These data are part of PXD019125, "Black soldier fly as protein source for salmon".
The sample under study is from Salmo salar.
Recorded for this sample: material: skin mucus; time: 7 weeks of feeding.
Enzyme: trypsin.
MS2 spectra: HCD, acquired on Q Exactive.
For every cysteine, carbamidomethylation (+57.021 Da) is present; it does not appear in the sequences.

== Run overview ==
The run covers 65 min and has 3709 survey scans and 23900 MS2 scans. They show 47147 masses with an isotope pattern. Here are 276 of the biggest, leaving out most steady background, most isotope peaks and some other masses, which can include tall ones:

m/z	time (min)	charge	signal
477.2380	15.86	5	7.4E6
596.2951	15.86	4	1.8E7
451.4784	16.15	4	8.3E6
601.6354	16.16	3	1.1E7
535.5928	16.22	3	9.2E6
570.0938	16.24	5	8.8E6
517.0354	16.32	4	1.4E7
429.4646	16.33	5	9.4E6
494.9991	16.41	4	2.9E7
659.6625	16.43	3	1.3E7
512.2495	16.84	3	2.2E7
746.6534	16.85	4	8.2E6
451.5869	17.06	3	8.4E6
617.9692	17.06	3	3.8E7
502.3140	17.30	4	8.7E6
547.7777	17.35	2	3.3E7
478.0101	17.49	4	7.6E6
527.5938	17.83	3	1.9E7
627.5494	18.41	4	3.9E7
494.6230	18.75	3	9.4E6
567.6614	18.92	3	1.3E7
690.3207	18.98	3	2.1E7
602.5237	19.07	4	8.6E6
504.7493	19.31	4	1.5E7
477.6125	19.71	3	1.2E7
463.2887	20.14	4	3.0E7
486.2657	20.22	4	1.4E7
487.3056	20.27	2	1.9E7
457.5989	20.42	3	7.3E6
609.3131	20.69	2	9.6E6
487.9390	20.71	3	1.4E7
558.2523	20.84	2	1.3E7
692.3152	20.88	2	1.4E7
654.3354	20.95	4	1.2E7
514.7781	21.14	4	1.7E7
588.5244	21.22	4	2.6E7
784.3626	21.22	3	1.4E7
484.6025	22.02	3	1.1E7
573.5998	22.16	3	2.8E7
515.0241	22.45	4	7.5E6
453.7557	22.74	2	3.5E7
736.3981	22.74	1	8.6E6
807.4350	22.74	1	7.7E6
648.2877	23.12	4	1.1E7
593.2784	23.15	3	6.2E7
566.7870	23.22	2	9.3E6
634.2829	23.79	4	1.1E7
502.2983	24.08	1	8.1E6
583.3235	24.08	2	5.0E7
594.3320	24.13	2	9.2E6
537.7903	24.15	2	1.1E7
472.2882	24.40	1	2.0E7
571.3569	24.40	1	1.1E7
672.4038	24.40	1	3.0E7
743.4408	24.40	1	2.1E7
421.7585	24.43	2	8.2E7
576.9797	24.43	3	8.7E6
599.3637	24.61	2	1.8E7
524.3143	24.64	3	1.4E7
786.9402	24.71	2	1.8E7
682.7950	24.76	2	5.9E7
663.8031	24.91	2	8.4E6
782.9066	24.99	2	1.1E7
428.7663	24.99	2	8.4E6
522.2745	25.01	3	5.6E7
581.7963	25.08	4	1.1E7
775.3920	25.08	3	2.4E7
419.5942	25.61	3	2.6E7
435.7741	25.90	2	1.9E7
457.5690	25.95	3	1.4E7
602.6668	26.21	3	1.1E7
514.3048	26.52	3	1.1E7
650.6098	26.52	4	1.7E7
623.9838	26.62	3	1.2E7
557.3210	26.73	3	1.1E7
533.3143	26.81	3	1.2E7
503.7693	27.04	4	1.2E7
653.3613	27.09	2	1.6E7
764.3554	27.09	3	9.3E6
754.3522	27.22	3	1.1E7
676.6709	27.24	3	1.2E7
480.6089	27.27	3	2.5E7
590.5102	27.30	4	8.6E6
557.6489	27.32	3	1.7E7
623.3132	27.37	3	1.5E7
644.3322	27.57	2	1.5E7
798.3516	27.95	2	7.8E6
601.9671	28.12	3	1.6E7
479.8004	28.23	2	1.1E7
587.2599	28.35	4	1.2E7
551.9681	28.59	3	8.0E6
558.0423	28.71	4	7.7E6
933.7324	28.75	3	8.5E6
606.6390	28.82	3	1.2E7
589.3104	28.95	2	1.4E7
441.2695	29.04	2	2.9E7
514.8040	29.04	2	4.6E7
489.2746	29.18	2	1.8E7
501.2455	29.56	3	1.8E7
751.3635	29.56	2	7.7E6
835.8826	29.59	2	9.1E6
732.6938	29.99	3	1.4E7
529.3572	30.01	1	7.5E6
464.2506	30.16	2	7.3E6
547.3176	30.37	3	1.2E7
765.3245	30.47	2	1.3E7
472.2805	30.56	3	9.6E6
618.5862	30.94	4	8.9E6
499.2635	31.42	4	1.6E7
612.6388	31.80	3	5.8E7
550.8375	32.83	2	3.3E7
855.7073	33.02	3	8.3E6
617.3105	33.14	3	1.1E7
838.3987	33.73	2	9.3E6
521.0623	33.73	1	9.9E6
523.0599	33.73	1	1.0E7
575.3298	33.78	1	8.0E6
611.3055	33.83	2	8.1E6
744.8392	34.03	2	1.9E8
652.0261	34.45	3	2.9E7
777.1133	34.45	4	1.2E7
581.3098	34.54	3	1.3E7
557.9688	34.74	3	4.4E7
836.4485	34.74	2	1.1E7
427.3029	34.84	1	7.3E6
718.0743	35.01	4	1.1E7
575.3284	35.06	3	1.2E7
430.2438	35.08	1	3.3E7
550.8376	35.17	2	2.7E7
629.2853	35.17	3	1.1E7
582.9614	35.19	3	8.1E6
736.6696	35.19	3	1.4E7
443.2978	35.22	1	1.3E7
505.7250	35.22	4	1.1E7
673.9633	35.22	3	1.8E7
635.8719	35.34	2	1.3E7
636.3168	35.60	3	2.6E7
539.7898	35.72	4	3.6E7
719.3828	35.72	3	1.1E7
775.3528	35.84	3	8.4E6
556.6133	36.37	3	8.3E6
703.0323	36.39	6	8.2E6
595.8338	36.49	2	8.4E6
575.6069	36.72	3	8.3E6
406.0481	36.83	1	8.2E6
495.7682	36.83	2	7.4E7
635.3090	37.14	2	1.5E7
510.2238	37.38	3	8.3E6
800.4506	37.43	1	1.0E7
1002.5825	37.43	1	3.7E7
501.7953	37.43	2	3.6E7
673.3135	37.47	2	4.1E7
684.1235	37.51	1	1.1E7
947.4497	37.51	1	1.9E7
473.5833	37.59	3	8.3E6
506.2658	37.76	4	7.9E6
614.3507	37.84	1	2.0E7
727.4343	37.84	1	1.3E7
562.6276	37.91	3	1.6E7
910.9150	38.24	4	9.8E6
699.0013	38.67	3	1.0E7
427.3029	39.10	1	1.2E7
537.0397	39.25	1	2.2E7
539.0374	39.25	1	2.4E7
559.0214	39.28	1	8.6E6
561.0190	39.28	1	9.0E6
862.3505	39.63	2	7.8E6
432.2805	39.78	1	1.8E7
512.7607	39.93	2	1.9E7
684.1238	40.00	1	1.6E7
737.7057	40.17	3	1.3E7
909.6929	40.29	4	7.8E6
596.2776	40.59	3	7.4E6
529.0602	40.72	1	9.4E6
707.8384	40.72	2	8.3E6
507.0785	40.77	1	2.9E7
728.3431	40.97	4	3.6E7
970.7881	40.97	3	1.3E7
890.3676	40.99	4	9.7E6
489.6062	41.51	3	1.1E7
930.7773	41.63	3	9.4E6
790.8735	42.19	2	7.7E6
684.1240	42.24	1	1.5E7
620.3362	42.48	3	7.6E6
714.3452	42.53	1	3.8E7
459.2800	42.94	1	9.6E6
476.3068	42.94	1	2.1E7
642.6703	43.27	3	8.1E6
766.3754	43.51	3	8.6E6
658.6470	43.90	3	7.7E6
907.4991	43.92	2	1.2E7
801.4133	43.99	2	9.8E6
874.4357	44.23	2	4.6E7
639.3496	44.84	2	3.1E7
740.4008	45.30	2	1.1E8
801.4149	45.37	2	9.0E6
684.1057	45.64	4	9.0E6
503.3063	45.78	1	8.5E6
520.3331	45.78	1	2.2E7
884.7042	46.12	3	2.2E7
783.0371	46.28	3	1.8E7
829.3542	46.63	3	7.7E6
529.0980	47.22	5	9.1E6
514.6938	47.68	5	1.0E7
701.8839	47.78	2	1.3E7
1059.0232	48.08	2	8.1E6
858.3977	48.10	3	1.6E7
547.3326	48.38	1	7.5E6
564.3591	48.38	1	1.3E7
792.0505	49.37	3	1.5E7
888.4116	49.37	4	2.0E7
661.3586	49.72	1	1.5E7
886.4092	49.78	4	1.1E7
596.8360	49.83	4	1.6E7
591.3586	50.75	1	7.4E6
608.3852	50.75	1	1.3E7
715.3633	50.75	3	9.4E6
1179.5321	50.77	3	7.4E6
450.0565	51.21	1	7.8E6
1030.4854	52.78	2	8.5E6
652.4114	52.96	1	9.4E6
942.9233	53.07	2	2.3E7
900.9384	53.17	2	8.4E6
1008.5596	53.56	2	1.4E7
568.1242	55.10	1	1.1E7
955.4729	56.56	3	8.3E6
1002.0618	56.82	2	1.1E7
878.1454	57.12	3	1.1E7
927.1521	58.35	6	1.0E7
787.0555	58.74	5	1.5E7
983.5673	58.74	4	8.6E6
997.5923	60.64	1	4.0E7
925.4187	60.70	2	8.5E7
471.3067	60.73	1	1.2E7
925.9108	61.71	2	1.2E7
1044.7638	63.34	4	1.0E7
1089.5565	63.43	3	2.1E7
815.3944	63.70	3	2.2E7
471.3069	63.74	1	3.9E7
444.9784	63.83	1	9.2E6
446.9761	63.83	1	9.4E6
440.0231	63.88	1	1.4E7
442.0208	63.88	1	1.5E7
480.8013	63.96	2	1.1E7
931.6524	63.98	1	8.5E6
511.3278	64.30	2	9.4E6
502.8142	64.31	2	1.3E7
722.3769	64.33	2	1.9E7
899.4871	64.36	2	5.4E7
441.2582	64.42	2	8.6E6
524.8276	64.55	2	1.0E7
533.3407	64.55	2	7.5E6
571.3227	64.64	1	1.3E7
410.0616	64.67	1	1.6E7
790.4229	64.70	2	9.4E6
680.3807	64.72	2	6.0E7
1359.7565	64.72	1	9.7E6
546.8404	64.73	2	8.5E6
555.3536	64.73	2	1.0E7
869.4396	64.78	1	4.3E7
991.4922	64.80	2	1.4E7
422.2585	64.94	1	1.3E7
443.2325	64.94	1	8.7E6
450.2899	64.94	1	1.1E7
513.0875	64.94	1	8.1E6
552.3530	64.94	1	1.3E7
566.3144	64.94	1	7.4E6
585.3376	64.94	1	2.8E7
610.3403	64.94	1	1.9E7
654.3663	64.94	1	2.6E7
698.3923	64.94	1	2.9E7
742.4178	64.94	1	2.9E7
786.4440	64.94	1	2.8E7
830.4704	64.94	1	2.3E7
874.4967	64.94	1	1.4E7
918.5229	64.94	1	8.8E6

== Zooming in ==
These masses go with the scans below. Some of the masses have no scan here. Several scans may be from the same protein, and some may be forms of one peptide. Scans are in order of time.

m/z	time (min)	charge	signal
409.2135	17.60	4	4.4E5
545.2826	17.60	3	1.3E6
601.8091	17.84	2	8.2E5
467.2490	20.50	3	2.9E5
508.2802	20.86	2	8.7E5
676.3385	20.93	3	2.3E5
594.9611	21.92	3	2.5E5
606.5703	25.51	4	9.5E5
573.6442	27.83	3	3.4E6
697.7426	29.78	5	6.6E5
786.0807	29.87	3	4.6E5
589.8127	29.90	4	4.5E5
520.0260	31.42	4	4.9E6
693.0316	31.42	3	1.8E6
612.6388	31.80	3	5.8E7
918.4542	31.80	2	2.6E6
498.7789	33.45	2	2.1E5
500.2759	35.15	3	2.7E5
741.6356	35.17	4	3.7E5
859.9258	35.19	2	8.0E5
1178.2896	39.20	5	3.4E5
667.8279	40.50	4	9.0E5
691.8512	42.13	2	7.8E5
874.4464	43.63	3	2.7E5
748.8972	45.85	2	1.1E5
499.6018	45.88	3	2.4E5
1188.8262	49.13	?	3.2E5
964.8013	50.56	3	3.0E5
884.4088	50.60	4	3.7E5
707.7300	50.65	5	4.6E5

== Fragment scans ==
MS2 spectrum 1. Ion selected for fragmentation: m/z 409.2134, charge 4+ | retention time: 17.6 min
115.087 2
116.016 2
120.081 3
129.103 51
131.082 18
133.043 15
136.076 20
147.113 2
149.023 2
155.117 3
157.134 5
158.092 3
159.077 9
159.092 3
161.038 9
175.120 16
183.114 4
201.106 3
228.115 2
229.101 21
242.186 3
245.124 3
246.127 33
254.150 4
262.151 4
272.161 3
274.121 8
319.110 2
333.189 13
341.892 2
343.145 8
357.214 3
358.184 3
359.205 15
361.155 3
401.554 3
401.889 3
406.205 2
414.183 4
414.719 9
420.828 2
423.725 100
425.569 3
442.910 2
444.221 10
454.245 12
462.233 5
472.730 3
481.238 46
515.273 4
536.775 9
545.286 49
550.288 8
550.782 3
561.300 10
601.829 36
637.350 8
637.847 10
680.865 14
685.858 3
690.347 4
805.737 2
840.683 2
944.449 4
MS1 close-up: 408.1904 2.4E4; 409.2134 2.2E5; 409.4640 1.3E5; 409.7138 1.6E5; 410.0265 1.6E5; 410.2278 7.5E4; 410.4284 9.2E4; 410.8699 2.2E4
Labelled peaks: y1 +R at 175.120, y2 +S at 262.151, y3 +A at 333.189, y4 +E at 462.233, y5 +V at 561.300, y6^2 +R at 359.205, y7^2 +E at 423.725, y8^2 +D at 481.238, y9^2 +K at 545.286, y10^2 +L at 601.829, y10^3 at 401.554, y11^2 +A at 637.350, y12^2 +S at 680.865, y12^3 at 454.245, b2 +CL at 274.121, b3 +S at 361.155, y1-NH3 at 158.092, y2-NH3 at 245.124, y4-H2O at 444.221, y7-H2O^2 at 414.719, y8-NH3 at 944.449, y8-NH3^2 at 472.730, y9-NH3^2 at 536.775, b3-H2O at 343.145, b4-H2O at 414.183, a1 at 133.043, a2 at 246.127, internal SA-CO at 131.082, internal SA at 159.077, internal LK at 242.186, internal LSA-H2O at 254.150, internal LSA at 272.161, internal LKD at 357.214, y10^3 isotope at 401.889, y11^2 isotope at 637.847
ID: CLSALKDERVEASR, probability 99%
Protein: 6-phosphogluconate dehydrogenase, decarboxylating (6PGD, C0H9U3)

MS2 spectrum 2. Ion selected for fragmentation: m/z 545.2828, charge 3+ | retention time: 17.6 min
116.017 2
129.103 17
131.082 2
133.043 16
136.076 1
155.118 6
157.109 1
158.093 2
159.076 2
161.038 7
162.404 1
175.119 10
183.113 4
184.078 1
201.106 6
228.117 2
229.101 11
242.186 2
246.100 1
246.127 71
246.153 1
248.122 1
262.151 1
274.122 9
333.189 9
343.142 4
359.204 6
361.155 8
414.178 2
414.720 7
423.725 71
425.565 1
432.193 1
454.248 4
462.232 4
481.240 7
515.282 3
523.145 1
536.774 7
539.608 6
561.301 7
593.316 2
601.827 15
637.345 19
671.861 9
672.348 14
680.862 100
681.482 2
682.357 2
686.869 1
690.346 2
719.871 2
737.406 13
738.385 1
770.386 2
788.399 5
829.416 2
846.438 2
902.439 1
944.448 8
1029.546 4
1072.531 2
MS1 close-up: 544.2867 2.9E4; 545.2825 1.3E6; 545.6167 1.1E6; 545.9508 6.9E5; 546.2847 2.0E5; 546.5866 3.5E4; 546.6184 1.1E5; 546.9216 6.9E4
The same neutral mass as scan 1, at another charge and at about the same time. The peaks in common include scan 1's y5, y6^2, y7^2, y8^2, y10^2, y11^2, y12^2 and y12^3.
Labelled peaks: y1 +R at 175.119, y2 +S at 262.151, y3 +A at 333.189, y4 +E at 462.232, y5 +V at 561.301, y6^2 +R at 359.204, y7 +E at 846.438, y7^2 at 423.725, y8^2 +D at 481.240, y10^2 +LK at 601.827, y11^2 +A at 637.345, y12^2 +S at 680.862, y12^3 at 454.248, y13^2 +L at 737.406, b2 +CL at 274.122, b3 +S at 361.155, b4 +A at 432.193, b7 +LKD at 788.399, y1-H2O at 157.109, y1-NH3 at 158.093, y7-NH3 at 829.416, y7-H2O^2 at 414.720, y8-NH3 at 944.448, y9-NH3 at 1072.531, y9-NH3^2 at 536.774, y10-NH3^2 at 593.316, y12-H2O^2 at 671.861, y12-NH3^2 at 672.348, b3-H2O at 343.142, b4-H2O at 414.178, b7-H2O at 770.386, a1 at 133.043, a2 at 246.127, prec-NH3^3 at 539.608, internal SA-CO at 131.082, internal SA at 159.076, internal LK at 242.186
ID: CLSALKDERVEASR, probability 99%
Protein: 6-phosphogluconate dehydrogenase, decarboxylating (6PGD, C0H9U3)

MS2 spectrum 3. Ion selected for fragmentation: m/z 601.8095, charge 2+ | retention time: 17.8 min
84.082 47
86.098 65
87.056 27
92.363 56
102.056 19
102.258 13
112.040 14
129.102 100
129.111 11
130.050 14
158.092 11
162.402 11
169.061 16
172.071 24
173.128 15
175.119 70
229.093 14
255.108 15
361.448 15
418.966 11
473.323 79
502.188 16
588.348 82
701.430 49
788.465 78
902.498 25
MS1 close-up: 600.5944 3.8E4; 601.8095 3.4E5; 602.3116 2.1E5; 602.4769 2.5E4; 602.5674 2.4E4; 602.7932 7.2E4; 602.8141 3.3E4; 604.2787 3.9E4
Labelled peaks: y1 +R at 175.119, y4 +AVK at 473.323, y5 +D at 588.348, y6 +I at 701.430, y7 +S at 788.465, y8 +N at 902.498, b1 +[Acetyl]-S at 130.050, b5 at 502.188, y1-NH3 at 158.092, b2-H2O at 169.061, a1 at 102.056, internal GN at 172.071, internal NN at 229.093, immonium K-NH3 at 84.082, immonium L/I at 86.098, immonium N at 87.056
ID: [Acetyl]-SGNNSIDAVKR, probability 99%
Protein: Tropomyosin alpha-3 chain (TPM3, B5X4C0)

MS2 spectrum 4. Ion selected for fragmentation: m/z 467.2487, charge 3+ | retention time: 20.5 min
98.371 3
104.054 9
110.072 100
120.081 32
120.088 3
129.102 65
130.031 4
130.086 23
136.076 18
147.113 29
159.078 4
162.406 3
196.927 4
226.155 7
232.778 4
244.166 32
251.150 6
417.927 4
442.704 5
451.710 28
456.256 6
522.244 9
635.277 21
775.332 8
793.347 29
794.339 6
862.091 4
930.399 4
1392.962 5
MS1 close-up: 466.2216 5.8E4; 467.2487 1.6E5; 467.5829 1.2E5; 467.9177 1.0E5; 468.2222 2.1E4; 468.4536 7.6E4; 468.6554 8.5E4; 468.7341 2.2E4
Labelled peaks: y1 +K at 147.113, y2 +P at 244.166, b5 at 635.277, b7 +GT at 793.347, b8 +H at 930.399, b9^2 +L at 522.244, y1-H2O at 129.102, y1-NH3 at 130.086, y2-H2O at 226.155, b7-H2O at 775.332, internal GT at 159.078, internal HL at 251.150, immonium H at 110.072, immonium F at 120.081
ID: FRDTDGTHLLPK, probability 99%
Protein: 6-phosphogluconate dehydrogenase, decarboxylating (6PGD, C0H9U3)

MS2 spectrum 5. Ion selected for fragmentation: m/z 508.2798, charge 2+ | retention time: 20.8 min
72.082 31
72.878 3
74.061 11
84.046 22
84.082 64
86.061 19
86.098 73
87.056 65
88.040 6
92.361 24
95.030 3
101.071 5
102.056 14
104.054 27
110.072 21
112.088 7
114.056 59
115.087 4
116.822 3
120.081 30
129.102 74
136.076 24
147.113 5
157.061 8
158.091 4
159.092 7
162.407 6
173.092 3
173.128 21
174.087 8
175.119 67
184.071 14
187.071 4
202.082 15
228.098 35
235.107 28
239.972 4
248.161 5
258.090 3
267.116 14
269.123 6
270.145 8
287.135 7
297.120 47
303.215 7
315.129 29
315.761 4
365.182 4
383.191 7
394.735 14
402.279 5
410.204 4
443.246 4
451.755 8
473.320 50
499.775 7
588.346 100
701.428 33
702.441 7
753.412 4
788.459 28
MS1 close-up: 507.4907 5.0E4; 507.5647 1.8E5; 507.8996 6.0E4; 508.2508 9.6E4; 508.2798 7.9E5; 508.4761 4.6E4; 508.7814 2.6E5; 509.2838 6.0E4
Labelled peaks: y1 +R at 175.119, y2 +K at 303.215, y3 +V at 402.279, y4 +A at 473.320, y5 +D at 588.346, y6 +I at 701.428, y7 +S at 788.459, y7^2 at 394.735, y8^2 +N at 451.755, b1 +[Acetyl]-A at 114.056, b2 +N at 228.098, b3 +S at 315.129, y1-NH3 at 158.091, y8-NH3^2 at 443.246, b3-H2O at 297.120, b4-H2O at 410.204, a1 at 86.061, a3 at 287.135, prec-NH3^2 at 499.775, internal NS-CO at 174.087, internal NS-H2O at 184.071, internal DA at 187.071, internal NS at 202.082, immonium V at 72.082, immonium K-NH3 at 84.082, immonium L/I at 86.098, immonium N at 87.056, immonium D at 88.040, immonium R-NH3 at 112.088
ID: [Acetyl]-ANSIDAVKR, probability 99%
Protein: a variant or close relative of Tropomyosin alpha-3 chain (TPM3, B5X4C0)

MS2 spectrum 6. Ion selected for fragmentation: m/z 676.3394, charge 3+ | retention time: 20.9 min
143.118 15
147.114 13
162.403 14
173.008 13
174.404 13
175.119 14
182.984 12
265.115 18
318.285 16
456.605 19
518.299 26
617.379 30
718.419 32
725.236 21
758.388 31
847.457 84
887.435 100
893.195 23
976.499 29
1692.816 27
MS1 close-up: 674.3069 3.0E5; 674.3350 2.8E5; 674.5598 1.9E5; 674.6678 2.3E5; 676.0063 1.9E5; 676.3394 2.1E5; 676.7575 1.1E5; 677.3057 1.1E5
Labelled peaks: y1 +R at 175.119, y4 +QKS at 518.299, y5 +V at 617.379, y6 +T at 718.419, y7 +E at 847.457, y8 +E at 976.499, b7 at 758.388, b8 +E at 887.435
ID: VRQATMAEYEETVQKSR picked at isotope +1, probability 99%
Protein: Alpha-aminoadipic semialdehyde dehydrogenase (AL7A1, B5X0S9)

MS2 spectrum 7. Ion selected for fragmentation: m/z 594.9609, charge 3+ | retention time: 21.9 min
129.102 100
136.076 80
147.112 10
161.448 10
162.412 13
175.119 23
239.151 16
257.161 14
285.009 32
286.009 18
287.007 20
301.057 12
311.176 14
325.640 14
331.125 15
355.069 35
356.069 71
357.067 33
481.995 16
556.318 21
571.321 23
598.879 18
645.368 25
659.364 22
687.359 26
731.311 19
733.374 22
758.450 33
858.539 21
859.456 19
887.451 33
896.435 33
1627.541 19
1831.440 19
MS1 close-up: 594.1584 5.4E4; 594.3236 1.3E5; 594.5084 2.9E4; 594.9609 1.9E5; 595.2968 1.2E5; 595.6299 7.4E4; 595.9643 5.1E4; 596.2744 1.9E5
Labelled peaks: y1 +K at 147.112, y6 at 733.374, y7 +Y at 896.435, b5 at 556.318, b6 +M at 687.359, b8 +AE at 887.451, y1-H2O at 129.102, y2-H2O at 257.161, b2-NH3 at 239.151, a6 at 659.364, immonium Y at 136.076
ID: VRQATMAEYEETVQK, probability 90%
Protein: Alpha-aminoadipic semialdehyde dehydrogenase (AL7A1, B5X0S9)

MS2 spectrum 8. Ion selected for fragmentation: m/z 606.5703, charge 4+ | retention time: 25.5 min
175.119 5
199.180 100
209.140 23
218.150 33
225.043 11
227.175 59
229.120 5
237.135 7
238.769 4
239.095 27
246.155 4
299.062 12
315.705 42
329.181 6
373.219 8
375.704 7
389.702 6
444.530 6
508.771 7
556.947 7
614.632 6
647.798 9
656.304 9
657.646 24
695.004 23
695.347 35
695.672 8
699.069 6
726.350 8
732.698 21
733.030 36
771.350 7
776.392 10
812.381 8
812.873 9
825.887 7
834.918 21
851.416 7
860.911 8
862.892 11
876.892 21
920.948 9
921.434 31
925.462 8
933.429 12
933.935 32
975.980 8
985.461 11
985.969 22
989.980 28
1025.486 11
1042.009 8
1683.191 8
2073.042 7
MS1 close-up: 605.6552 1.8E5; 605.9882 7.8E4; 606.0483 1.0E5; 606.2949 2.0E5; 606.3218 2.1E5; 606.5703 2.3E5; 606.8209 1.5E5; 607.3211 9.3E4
Labelled peaks: y2 +AK at 218.150, y9^2 at 508.771, y14^2 at 834.918, y14^3 at 556.947, y16^2 +GD at 920.948, y17^2 +E at 985.461, y18^2 +I at 1042.009, y18^3 at 695.004, y19^3 +I at 732.698, b2 +LL at 227.175, y3-H2O at 329.181, b12-NH3^2 at 695.347, a2 at 199.180, y19^3 isotope at 733.030, y17^2 isotope at 985.969
ID: LLIIEGDHERTEERAELAEAK picked at isotope +1, probability 90%
Protein: Tropomyosin alpha-3 chain (TPM3, B5X4C0)

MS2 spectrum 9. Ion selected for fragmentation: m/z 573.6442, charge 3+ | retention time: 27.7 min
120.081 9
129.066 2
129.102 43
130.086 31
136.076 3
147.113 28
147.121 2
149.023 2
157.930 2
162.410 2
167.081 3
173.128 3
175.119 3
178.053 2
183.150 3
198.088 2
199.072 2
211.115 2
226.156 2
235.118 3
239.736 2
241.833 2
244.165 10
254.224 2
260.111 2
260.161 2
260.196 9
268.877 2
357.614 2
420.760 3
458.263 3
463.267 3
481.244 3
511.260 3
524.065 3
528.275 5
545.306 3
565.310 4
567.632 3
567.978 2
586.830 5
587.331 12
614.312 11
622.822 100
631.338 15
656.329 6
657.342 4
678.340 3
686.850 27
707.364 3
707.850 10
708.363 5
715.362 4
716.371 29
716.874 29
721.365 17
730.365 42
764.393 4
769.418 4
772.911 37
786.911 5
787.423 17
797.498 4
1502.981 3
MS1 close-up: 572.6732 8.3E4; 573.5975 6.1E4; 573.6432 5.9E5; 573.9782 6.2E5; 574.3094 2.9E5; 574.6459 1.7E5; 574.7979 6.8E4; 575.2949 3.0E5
Labelled peaks: y1 +K at 147.113, y2 +L at 260.196, b4 at 528.275, b5 +Q at 656.329, b6 +L at 769.418, b7^2 +R at 463.267, b9^2 +GF at 565.310, b10^2 +D at 622.822, b11^2 +Q at 686.850, b12^2 +S at 730.365, b13^2 +L at 786.911, y1-H2O at 129.102, y1-NH3 at 130.086, y4-NH3 at 458.263, y12-H2O^2 at 716.371, y13-H2O^2 at 772.911, b10-NH3^2 at 614.312, b11-NH3^2 at 678.340, b12-H2O^2 at 721.365, prec-H2O^3 at 567.632, immonium F at 120.081, y12-H2O^2 isotope at 716.874
ID: RLEEQLRGFDQSLK, probability 99%
Protein: a variant or close relative of Tropomyosin alpha-3 chain (TPM3, B5X4C0)

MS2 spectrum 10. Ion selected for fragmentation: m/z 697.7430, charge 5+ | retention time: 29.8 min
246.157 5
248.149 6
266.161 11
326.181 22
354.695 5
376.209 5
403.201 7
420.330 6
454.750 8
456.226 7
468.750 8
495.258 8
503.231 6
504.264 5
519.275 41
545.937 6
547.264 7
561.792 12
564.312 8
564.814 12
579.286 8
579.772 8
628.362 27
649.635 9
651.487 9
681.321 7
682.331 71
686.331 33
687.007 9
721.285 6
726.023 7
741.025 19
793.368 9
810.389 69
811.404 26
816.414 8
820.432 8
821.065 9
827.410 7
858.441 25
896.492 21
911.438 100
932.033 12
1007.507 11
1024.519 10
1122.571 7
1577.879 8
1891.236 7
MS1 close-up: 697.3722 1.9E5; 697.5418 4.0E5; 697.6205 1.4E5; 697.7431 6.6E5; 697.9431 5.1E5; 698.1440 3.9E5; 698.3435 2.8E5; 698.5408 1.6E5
Labelled peaks: y2 +AR at 246.157, y4 +CL at 519.275, y5 +Y at 682.331, y6 +Q at 810.389, y7 +T at 911.438, y7^2 at 456.226, y8 +L at 1024.519, b2 +HK at 266.161, b9^2 at 468.750, b10 +A at 1007.507, b10^2 at 504.264, b19^3 at 686.331, y6-NH3 at 793.368, b2-H2O at 248.149, b3-H2O at 376.209, b8-H2O^2 at 403.201, b10-H2O^2 at 495.258, internal PEKHS at 579.286
ID: HKQEGVGSLANPEKHSNQDFQQLTQYCLAR picked at isotope +1, probability 85%
Protein: Calpain-1 catalytic subunit (LOC106611381, A0A1S3SRP7)

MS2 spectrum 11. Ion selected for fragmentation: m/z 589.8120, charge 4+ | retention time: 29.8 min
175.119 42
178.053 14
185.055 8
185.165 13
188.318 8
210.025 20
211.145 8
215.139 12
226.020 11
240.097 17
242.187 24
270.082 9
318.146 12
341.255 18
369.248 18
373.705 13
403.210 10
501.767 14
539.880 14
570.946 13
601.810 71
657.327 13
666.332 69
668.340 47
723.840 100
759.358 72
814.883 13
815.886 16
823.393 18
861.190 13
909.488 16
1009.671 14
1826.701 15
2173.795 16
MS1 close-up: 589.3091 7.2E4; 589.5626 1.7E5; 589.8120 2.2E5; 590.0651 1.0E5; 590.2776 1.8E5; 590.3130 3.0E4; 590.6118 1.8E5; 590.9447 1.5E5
Labelled peaks: y1 +R at 175.119, y8^2 at 501.767, y10^2 +AE at 601.810, y11^2 +E at 666.332, y12^2 +D at 723.840, y13^2 +A at 759.358, y14^2 +Q at 823.393, b2 +IK at 242.187, b3 +V at 341.255, y11-H2O^2 at 657.327, y14-NH3^2 at 814.883, internal TL at 215.139
ID: IKVLQQQADEAEERAETLQR picked at isotope +1, probability 90%
Protein: a variant or close relative of Tropomyosin alpha-3 chain (TPM3, B5X4C0)

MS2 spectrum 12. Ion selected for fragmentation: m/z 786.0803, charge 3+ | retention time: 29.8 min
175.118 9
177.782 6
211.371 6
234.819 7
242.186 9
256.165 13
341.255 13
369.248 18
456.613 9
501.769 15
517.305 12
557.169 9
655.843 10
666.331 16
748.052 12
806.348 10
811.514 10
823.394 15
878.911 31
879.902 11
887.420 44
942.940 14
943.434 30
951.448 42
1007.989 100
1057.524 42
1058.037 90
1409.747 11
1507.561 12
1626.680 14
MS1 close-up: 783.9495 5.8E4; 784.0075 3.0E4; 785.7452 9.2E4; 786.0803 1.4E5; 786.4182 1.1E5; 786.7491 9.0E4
Labelled peaks: y1 +R at 175.118, y4 +TLQ at 517.305, y8^2 at 501.769, y11^2 +EAE at 666.331, y14^2 +QAD at 823.394, y15^2 +Q at 887.420, y16^2 +Q at 951.448, y17^2 +L at 1007.989, y18^2 +V at 1057.524, y19^3 +K at 748.052, b2 +IK at 242.186, b3 +V at 341.255, y15-NH3^2 at 878.911, y16-NH3^2 at 942.940, y16-NH3^2 isotope at 943.434
ID: IKVLQQQADEAEERAETLQR picked at isotope +1, probability 90%
Protein: a variant or close relative of Tropomyosin alpha-3 chain (TPM3, B5X4C0)

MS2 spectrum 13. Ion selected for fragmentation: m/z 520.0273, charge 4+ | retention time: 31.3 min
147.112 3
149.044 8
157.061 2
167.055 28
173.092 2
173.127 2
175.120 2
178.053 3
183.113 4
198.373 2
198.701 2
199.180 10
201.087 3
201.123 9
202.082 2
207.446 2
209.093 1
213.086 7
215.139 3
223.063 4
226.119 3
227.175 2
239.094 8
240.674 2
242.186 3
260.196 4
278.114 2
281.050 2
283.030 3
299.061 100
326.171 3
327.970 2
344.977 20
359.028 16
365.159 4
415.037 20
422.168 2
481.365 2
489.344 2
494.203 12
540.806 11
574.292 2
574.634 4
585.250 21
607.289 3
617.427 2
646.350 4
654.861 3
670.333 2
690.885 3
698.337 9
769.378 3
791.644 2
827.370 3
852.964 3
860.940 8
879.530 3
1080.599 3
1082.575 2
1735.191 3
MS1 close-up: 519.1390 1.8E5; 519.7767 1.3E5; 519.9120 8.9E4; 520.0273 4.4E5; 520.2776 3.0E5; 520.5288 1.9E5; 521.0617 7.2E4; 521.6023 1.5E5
Labelled peaks: y1 +K at 147.112, y2 +L at 260.196, y4 +TK at 489.344, y5 +K at 617.427, y7 +FD at 879.530, y9 +SN at 1080.599, y9^2 at 540.806, y11^2 +EV at 654.861, y15^2 at 852.964, b5 at 585.250, b6 +L at 698.337, b7 +A at 769.378, y2-H2O at 242.186, y11-NH3^2 at 646.350
ID: [Acetyl]-SDKPDLAEVSNFDKTKLK, probability 99%
Protein: Thymosin beta (TYB12, B9EPL4)

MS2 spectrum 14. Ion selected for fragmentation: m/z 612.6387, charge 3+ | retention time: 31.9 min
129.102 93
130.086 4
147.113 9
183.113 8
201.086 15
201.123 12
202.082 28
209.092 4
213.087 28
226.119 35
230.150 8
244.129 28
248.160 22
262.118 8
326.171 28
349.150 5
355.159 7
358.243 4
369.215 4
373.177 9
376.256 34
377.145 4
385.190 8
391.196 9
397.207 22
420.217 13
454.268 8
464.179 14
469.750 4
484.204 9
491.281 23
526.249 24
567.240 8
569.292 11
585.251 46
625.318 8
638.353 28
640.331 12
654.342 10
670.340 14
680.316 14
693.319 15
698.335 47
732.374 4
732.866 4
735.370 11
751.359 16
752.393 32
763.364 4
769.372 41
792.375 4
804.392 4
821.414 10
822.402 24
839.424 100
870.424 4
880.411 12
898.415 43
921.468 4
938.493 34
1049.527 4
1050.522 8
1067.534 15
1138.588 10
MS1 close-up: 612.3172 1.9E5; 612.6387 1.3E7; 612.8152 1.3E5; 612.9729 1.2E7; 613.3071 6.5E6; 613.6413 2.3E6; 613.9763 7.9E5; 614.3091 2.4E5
Relative to scan 13, this peptide measures about 241.19 Da lighter. The peaks in common include scan 13's b5, b6, b7 and y1. Moved by the same mass, divided by the ion's charge: that scan's y4 to 248.160 (y2 here), y7 to 638.353 (y5 here), y9 to 839.424 (y7 here), y9^2 to 420.217 (y7^2 here), y15^2 to 732.374 (y13^2 here).
Labelled peaks: y1 +K at 147.113, y2 +T at 248.160, y3 +K at 376.256, y4 +D at 491.281, y5 +F at 638.353, y6 +N at 752.393, y7 +S at 839.424, y7^2 at 420.217, y8 +V at 938.493, y8^2 at 469.750, y9 +E at 1067.534, y13^2 at 732.374, b5 at 585.251, b6 +L at 698.335, b7 +A at 769.372, b7^2 at 385.190, b8 +E at 898.415, y1-H2O at 129.102, y1-NH3 at 130.086, y2-H2O at 230.150, y3-H2O at 358.243, y6-NH3 at 735.370, y7-H2O at 821.414, y7-NH3 at 822.402, y8-NH3 at 921.468, y9-H2O at 1049.527, b3-H2O at 355.159, b5-H2O at 567.240, b7-H2O at 751.359, b8-H2O at 880.411, a6 at 670.340, a8 at 870.424, internal AE at 201.086, internal SN at 202.082, internal PD at 213.087, internal DK at 244.129, internal NF at 262.118, internal PDL at 326.171, internal SNF at 349.150, internal NFD at 377.145, internal FDK at 391.196, internal PDLA at 397.207, internal KPDL at 454.268, internal SNFD at 464.179, internal PDLAE at 526.249, internal PDLAEV at 625.318
ID: [Acetyl]-SDKPDLAEVSNFDKTK, probability 99%
Protein: Thymosin beta (TYB12, B9EPL4)

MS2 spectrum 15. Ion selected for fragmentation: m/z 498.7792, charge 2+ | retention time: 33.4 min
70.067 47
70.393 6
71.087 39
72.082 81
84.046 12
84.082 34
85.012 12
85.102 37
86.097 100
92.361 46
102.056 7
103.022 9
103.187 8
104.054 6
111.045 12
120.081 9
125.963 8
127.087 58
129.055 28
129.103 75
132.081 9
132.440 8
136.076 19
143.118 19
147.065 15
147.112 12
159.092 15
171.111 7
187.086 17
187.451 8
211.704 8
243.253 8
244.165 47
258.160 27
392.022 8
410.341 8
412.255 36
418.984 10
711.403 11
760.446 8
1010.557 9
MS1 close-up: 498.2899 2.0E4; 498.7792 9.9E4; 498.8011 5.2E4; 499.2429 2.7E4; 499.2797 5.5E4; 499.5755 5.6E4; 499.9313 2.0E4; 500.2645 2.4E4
Labelled peaks: y1 +K at 147.112, y2 +P at 244.165, y4 +PA at 412.255, y7 +ADI at 711.403, y1-H2O at 129.103, a2 at 258.160, immonium P at 70.067, immonium V at 72.082, immonium K-NH3 at 84.082, immonium L/I at 86.097, immonium W at 159.092
ID: VWADIPAPK, probability 65%
Protein: Alpha-aminoadipic semialdehyde dehydrogenase (AL7A1, B5X0S9), if the peptide is right

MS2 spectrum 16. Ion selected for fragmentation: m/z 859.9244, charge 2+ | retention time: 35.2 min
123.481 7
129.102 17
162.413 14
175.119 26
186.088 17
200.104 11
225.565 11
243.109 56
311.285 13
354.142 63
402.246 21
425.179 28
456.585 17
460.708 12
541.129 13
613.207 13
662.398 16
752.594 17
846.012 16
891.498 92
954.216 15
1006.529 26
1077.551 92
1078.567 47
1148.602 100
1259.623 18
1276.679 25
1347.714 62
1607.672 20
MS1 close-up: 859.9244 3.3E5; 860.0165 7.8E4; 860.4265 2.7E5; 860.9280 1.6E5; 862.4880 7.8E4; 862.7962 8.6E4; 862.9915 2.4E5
Labelled peaks: y1 +R at 175.119, y3 +QV at 402.246, y5 +LF at 662.398, y7 +TQ at 891.498, y8 +D at 1006.529, y9 +A at 1077.551, y10 +A at 1148.602, y11 +Q at 1276.679, y12 +A at 1347.714, y11-NH3 at 1259.623, b4-H2O at 354.142, b5-H2O at 425.179, internal GQ at 186.088, internal QA at 200.104, internal GGQ at 243.109
ID: EGGQAQAADTQLFQVR, probability 99%
Protein: Gelsolin (LOC106609359, A0A1S3SGX2)

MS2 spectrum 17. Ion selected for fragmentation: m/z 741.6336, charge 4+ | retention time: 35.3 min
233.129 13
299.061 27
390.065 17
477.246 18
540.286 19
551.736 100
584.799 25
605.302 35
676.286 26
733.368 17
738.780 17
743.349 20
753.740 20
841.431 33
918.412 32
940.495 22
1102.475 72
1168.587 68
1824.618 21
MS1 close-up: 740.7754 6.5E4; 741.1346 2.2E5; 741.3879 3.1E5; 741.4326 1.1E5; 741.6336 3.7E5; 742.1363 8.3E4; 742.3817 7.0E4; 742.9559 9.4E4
Labelled peaks: y5 at 477.246, y6 +Q at 605.302, y8 +VH at 841.431, y9 +V at 940.495, y11 +PM at 1168.587, y11^2 at 584.799
ID: VIQGKEPAHLMSLFGGQPMVVHQGGTSR picked at isotope +2, probability 45%; alternatively VIQGKEPAHLMSLFGGQ[Deamidated]PMVVHQGGTSR picked at isotope +1, probability 10%; alternatively VIQ[Deamidated]GKEPAHLMSLFGGQPMVVHQGGTSR picked at isotope +1, probability 5%
Deamidation and a 13C precursor both add about 1 Da.
Protein: Gelsolin (LOC106609359, A0A1S3SGX2), if the peptide is right

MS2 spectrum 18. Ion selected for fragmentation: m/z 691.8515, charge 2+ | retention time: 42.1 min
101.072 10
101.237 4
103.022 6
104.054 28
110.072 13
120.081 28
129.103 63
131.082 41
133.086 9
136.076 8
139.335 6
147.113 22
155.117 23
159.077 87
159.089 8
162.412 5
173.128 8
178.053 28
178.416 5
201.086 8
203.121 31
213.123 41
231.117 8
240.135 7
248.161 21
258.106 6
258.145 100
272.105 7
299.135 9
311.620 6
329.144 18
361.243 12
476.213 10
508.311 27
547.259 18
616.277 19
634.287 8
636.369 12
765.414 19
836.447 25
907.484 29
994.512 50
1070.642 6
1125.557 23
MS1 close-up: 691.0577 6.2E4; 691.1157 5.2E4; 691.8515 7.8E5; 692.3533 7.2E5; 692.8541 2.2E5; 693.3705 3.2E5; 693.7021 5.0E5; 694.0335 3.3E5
Labelled peaks: y1 +K at 147.113, y2 +T at 248.161, y3 +I at 361.243, y4 +F at 508.311, y5 +Q at 636.369, y6 +E at 765.414, y7 +A at 836.447, y8 +A at 907.484, y9 +S at 994.512, y10 +M at 1125.557, b2 +SA at 159.077, b3 +V at 258.145, b5 +MS at 476.213, b6 +A at 547.259, y1-H2O at 129.103, b3-H2O at 240.135, a2 at 131.082, internal AE at 201.086, internal VM-CO at 203.121, internal VM at 231.117, internal EQ at 258.106, internal AEQ at 329.144, immonium Q at 101.072, immonium M at 104.054, immonium F at 120.081
ID: SAVMSAAEQFITK, probability 99%
Protein: Gelsolin (LOC106609359, A0A1S3SGX2)

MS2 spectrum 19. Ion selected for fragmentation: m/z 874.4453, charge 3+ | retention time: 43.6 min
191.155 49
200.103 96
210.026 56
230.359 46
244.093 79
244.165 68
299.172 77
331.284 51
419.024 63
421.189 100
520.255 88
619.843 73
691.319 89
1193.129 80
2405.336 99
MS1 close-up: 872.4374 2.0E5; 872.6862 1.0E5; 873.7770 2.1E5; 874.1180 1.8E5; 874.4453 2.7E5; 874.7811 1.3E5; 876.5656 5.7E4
Labelled peaks: y4 at 421.189, y5 +V at 520.255, b2 +QA at 200.103, b3 +V at 299.172
ID: QAVDQYLAAIEQAKQQGGTVVCGGK picked at isotope +2, probability 60%
Protein: Alpha-aminoadipic semialdehyde dehydrogenase (AL7A1, B5X0S9), if the peptide is right

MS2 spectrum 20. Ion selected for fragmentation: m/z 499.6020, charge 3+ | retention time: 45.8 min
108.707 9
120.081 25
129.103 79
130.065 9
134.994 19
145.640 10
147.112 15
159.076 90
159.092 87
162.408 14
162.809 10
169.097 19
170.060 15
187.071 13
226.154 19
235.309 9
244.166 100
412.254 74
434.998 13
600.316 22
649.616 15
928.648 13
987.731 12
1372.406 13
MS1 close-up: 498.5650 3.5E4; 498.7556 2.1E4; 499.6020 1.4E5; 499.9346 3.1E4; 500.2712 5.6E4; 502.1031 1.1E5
Labelled peaks: y1 +K at 147.112, y2 +P at 244.166, y4 +PA at 412.254, b2 +DA at 187.071, b5 +WKV at 600.316, y1-H2O at 129.103, y2-H2O at 226.154, a2 at 159.076, internal PA at 169.097, immonium W at 159.092
ID: DAWKVWADIPAPK, probability 90%
Protein: Alpha-aminoadipic semialdehyde dehydrogenase (AL7A1, B5X0S9)

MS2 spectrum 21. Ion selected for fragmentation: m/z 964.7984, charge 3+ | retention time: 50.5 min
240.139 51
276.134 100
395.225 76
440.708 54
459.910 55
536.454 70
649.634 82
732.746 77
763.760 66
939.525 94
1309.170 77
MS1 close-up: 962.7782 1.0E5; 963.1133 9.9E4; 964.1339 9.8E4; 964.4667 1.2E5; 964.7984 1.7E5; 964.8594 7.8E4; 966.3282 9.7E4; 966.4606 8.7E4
Labelled peaks: y3 +FTK at 395.225, y9 at 939.525, b2 +FQ at 276.134
ID: FQTEEEAFAWNN[Deamidated]EVKQGLSSSIFTK picked at isotope +1, probability 25%; alternatively FQTEEEAFAWN[Deamidated]NEVKQGLSSSIFTK picked at isotope +1, probability 20%; alternatively FQTEEEAFAWNNEVKQGLSSSIFTK picked at isotope +2, probability 10%; alternatively FQTEEEAFAWNNEVKQ[Deamidated]GLSSSIFTK picked at isotope +1, probability 5%
Deamidation and a 13C precursor both add about 1 Da.
Protein: Alpha-aminoadipic semialdehyde dehydrogenase (AL7A1, B5X0S9), if the peptide is right

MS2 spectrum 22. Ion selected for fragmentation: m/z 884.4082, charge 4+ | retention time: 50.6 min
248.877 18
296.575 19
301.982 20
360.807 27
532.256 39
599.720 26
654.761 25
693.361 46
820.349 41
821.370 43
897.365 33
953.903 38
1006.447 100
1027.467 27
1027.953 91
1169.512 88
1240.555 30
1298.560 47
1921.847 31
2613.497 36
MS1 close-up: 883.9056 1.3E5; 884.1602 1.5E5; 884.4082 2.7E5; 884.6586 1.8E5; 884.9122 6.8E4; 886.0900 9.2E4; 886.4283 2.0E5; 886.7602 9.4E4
Labelled peaks: y4 at 532.256, y7 +SSN at 820.349, y8 +W at 1006.447, y9 +Y at 1169.512, y10 +E at 1298.560, y14^2 at 897.365, y15^2 +L at 953.903, y16^2 +F at 1027.467, b6 at 693.361
ID: LKQGHEPPTFTGWFLGWDHEYWSSNPMER picked at isotope +2, probability 90%
Protein: Gelsolin (LOC106609359, A0A1S3SGX2)

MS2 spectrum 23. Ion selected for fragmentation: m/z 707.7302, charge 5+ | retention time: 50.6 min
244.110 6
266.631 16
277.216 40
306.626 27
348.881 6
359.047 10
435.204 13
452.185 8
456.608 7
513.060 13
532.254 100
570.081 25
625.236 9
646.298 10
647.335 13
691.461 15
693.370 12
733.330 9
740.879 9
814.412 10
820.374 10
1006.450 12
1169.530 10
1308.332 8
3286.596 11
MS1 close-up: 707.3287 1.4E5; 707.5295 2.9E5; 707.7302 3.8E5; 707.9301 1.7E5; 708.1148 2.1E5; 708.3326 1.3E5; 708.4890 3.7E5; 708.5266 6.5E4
Labelled peaks: y3 +MER at 435.204, y4 +P at 532.254, y4^2 at 266.631, y5 +N at 646.298, y6 +S at 733.330, y7 +S at 820.374, y8 +W at 1006.450, b6 at 693.370, b12^2 at 647.335, internal GW at 244.110
ID: LKQGHEPPTFTGWFLGWDHEYWSSNPMER picked at isotope +2, probability 90%
Protein: Gelsolin (LOC106609359, A0A1S3SGX2)

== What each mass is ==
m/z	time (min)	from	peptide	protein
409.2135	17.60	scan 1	CLSALKDERVEASR	6PGD
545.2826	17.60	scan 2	CLSALKDERVEASR	6PGD
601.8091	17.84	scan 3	[Acetyl]-SGNNSIDAVKR	TPM3
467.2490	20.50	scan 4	FRDTDGTHLLPK	6PGD
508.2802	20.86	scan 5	[Acetyl]-ANSIDAVKR	a variant or close relative of TPM3
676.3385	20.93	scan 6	VRQATMAEYEETVQKSR picked at isotope +1	AL7A1
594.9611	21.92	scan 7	VRQATMAEYEETVQK	AL7A1
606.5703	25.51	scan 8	LLIIEGDHERTEERAELAEAK picked at isotope +1	TPM3
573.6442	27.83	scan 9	RLEEQLRGFDQSLK	a variant or close relative of TPM3
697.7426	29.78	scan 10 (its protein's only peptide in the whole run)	HKQEGVGSLANPEKHSNQDFQQLTQYCLAR picked at isotope +1	Calpain-1 catalytic subunit (A0A1S3SRP7) (rests on one peptide)
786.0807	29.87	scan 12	IKVLQQQADEAEERAETLQR picked at isotope +1	a variant or close relative of TPM3
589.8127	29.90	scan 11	IKVLQQQADEAEERAETLQR picked at isotope +1	a variant or close relative of TPM3
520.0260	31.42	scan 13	[Acetyl]-SDKPDLAEVSNFDKTKLK	TYB12
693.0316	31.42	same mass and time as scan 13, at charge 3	[Acetyl]-SDKPDLAEVSNFDKTKLK	TYB12
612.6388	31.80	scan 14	[Acetyl]-SDKPDLAEVSNFDKTK	TYB12
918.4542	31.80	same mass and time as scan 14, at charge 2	[Acetyl]-SDKPDLAEVSNFDKTK	TYB12
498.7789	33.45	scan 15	VWADIPAPK (uncertain)	AL7A1, if the peptide is right
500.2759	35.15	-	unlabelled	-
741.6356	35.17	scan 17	VIQGKEPAHLMSLFGGQPMVVHQGGTSR picked at isotope +2 (only a guess)	Gelsolin (A0A1S3SGX2), if the peptide is right
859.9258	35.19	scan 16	EGGQAQAADTQLFQVR	Gelsolin (A0A1S3SGX2)
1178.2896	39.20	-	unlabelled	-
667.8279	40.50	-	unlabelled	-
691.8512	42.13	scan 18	SAVMSAAEQFITK	Gelsolin (A0A1S3SGX2)
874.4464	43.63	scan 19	QAVDQYLAAIEQAKQQGGTVVCGGK picked at isotope +2 (uncertain)	AL7A1, if the peptide is right
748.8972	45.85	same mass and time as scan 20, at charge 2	DAWKVWADIPAPK	AL7A1
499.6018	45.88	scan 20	DAWKVWADIPAPK	AL7A1
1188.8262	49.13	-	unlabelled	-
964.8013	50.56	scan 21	FQTEEEAFAWNN[Deamidated]EVKQGLSSSIFTK picked at isotope +1 (only a guess)	AL7A1, if the peptide is right
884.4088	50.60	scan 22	LKQGHEPPTFTGWFLGWDHEYWSSNPMER picked at isotope +2	Gelsolin (A0A1S3SGX2)
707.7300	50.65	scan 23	LKQGHEPPTFTGWFLGWDHEYWSSNPMER picked at isotope +2	Gelsolin (A0A1S3SGX2)

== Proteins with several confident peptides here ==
- Scans 1, 2 and 4: 2 peptides of 6-phosphogluconate dehydrogenase, decarboxylating (6PGD, C0H9U3). These scans cover residues 242-253 and 289-302 of its 483 residues.
- Scans 3, 5, 8, 9, 11 and 12: 5 peptides of Tropomyosin alpha-3 chain (TPM3, B5X4C0) or of its close relatives.
- Scans 6, 7 and 20: 3 peptides of Alpha-aminoadipic semialdehyde dehydrogenase (AL7A1, B5X0S9). These scans cover residues 81-110 of its 540 residues. Scans 15, 19 and 21 may belong here too.
- Scans 13 and 14: 2 peptides of Thymosin beta (TYB12, B9EPL4). These scans cover residues 2-19 of its 43 residues.
- Scans 16, 18, 22 and 23: 3 peptides of Gelsolin (LOC106609359, A0A1S3SGX2). These scans cover residues 304-316, 502-517 and 694-722 of its 729 residues. Scan 17 may belong here too.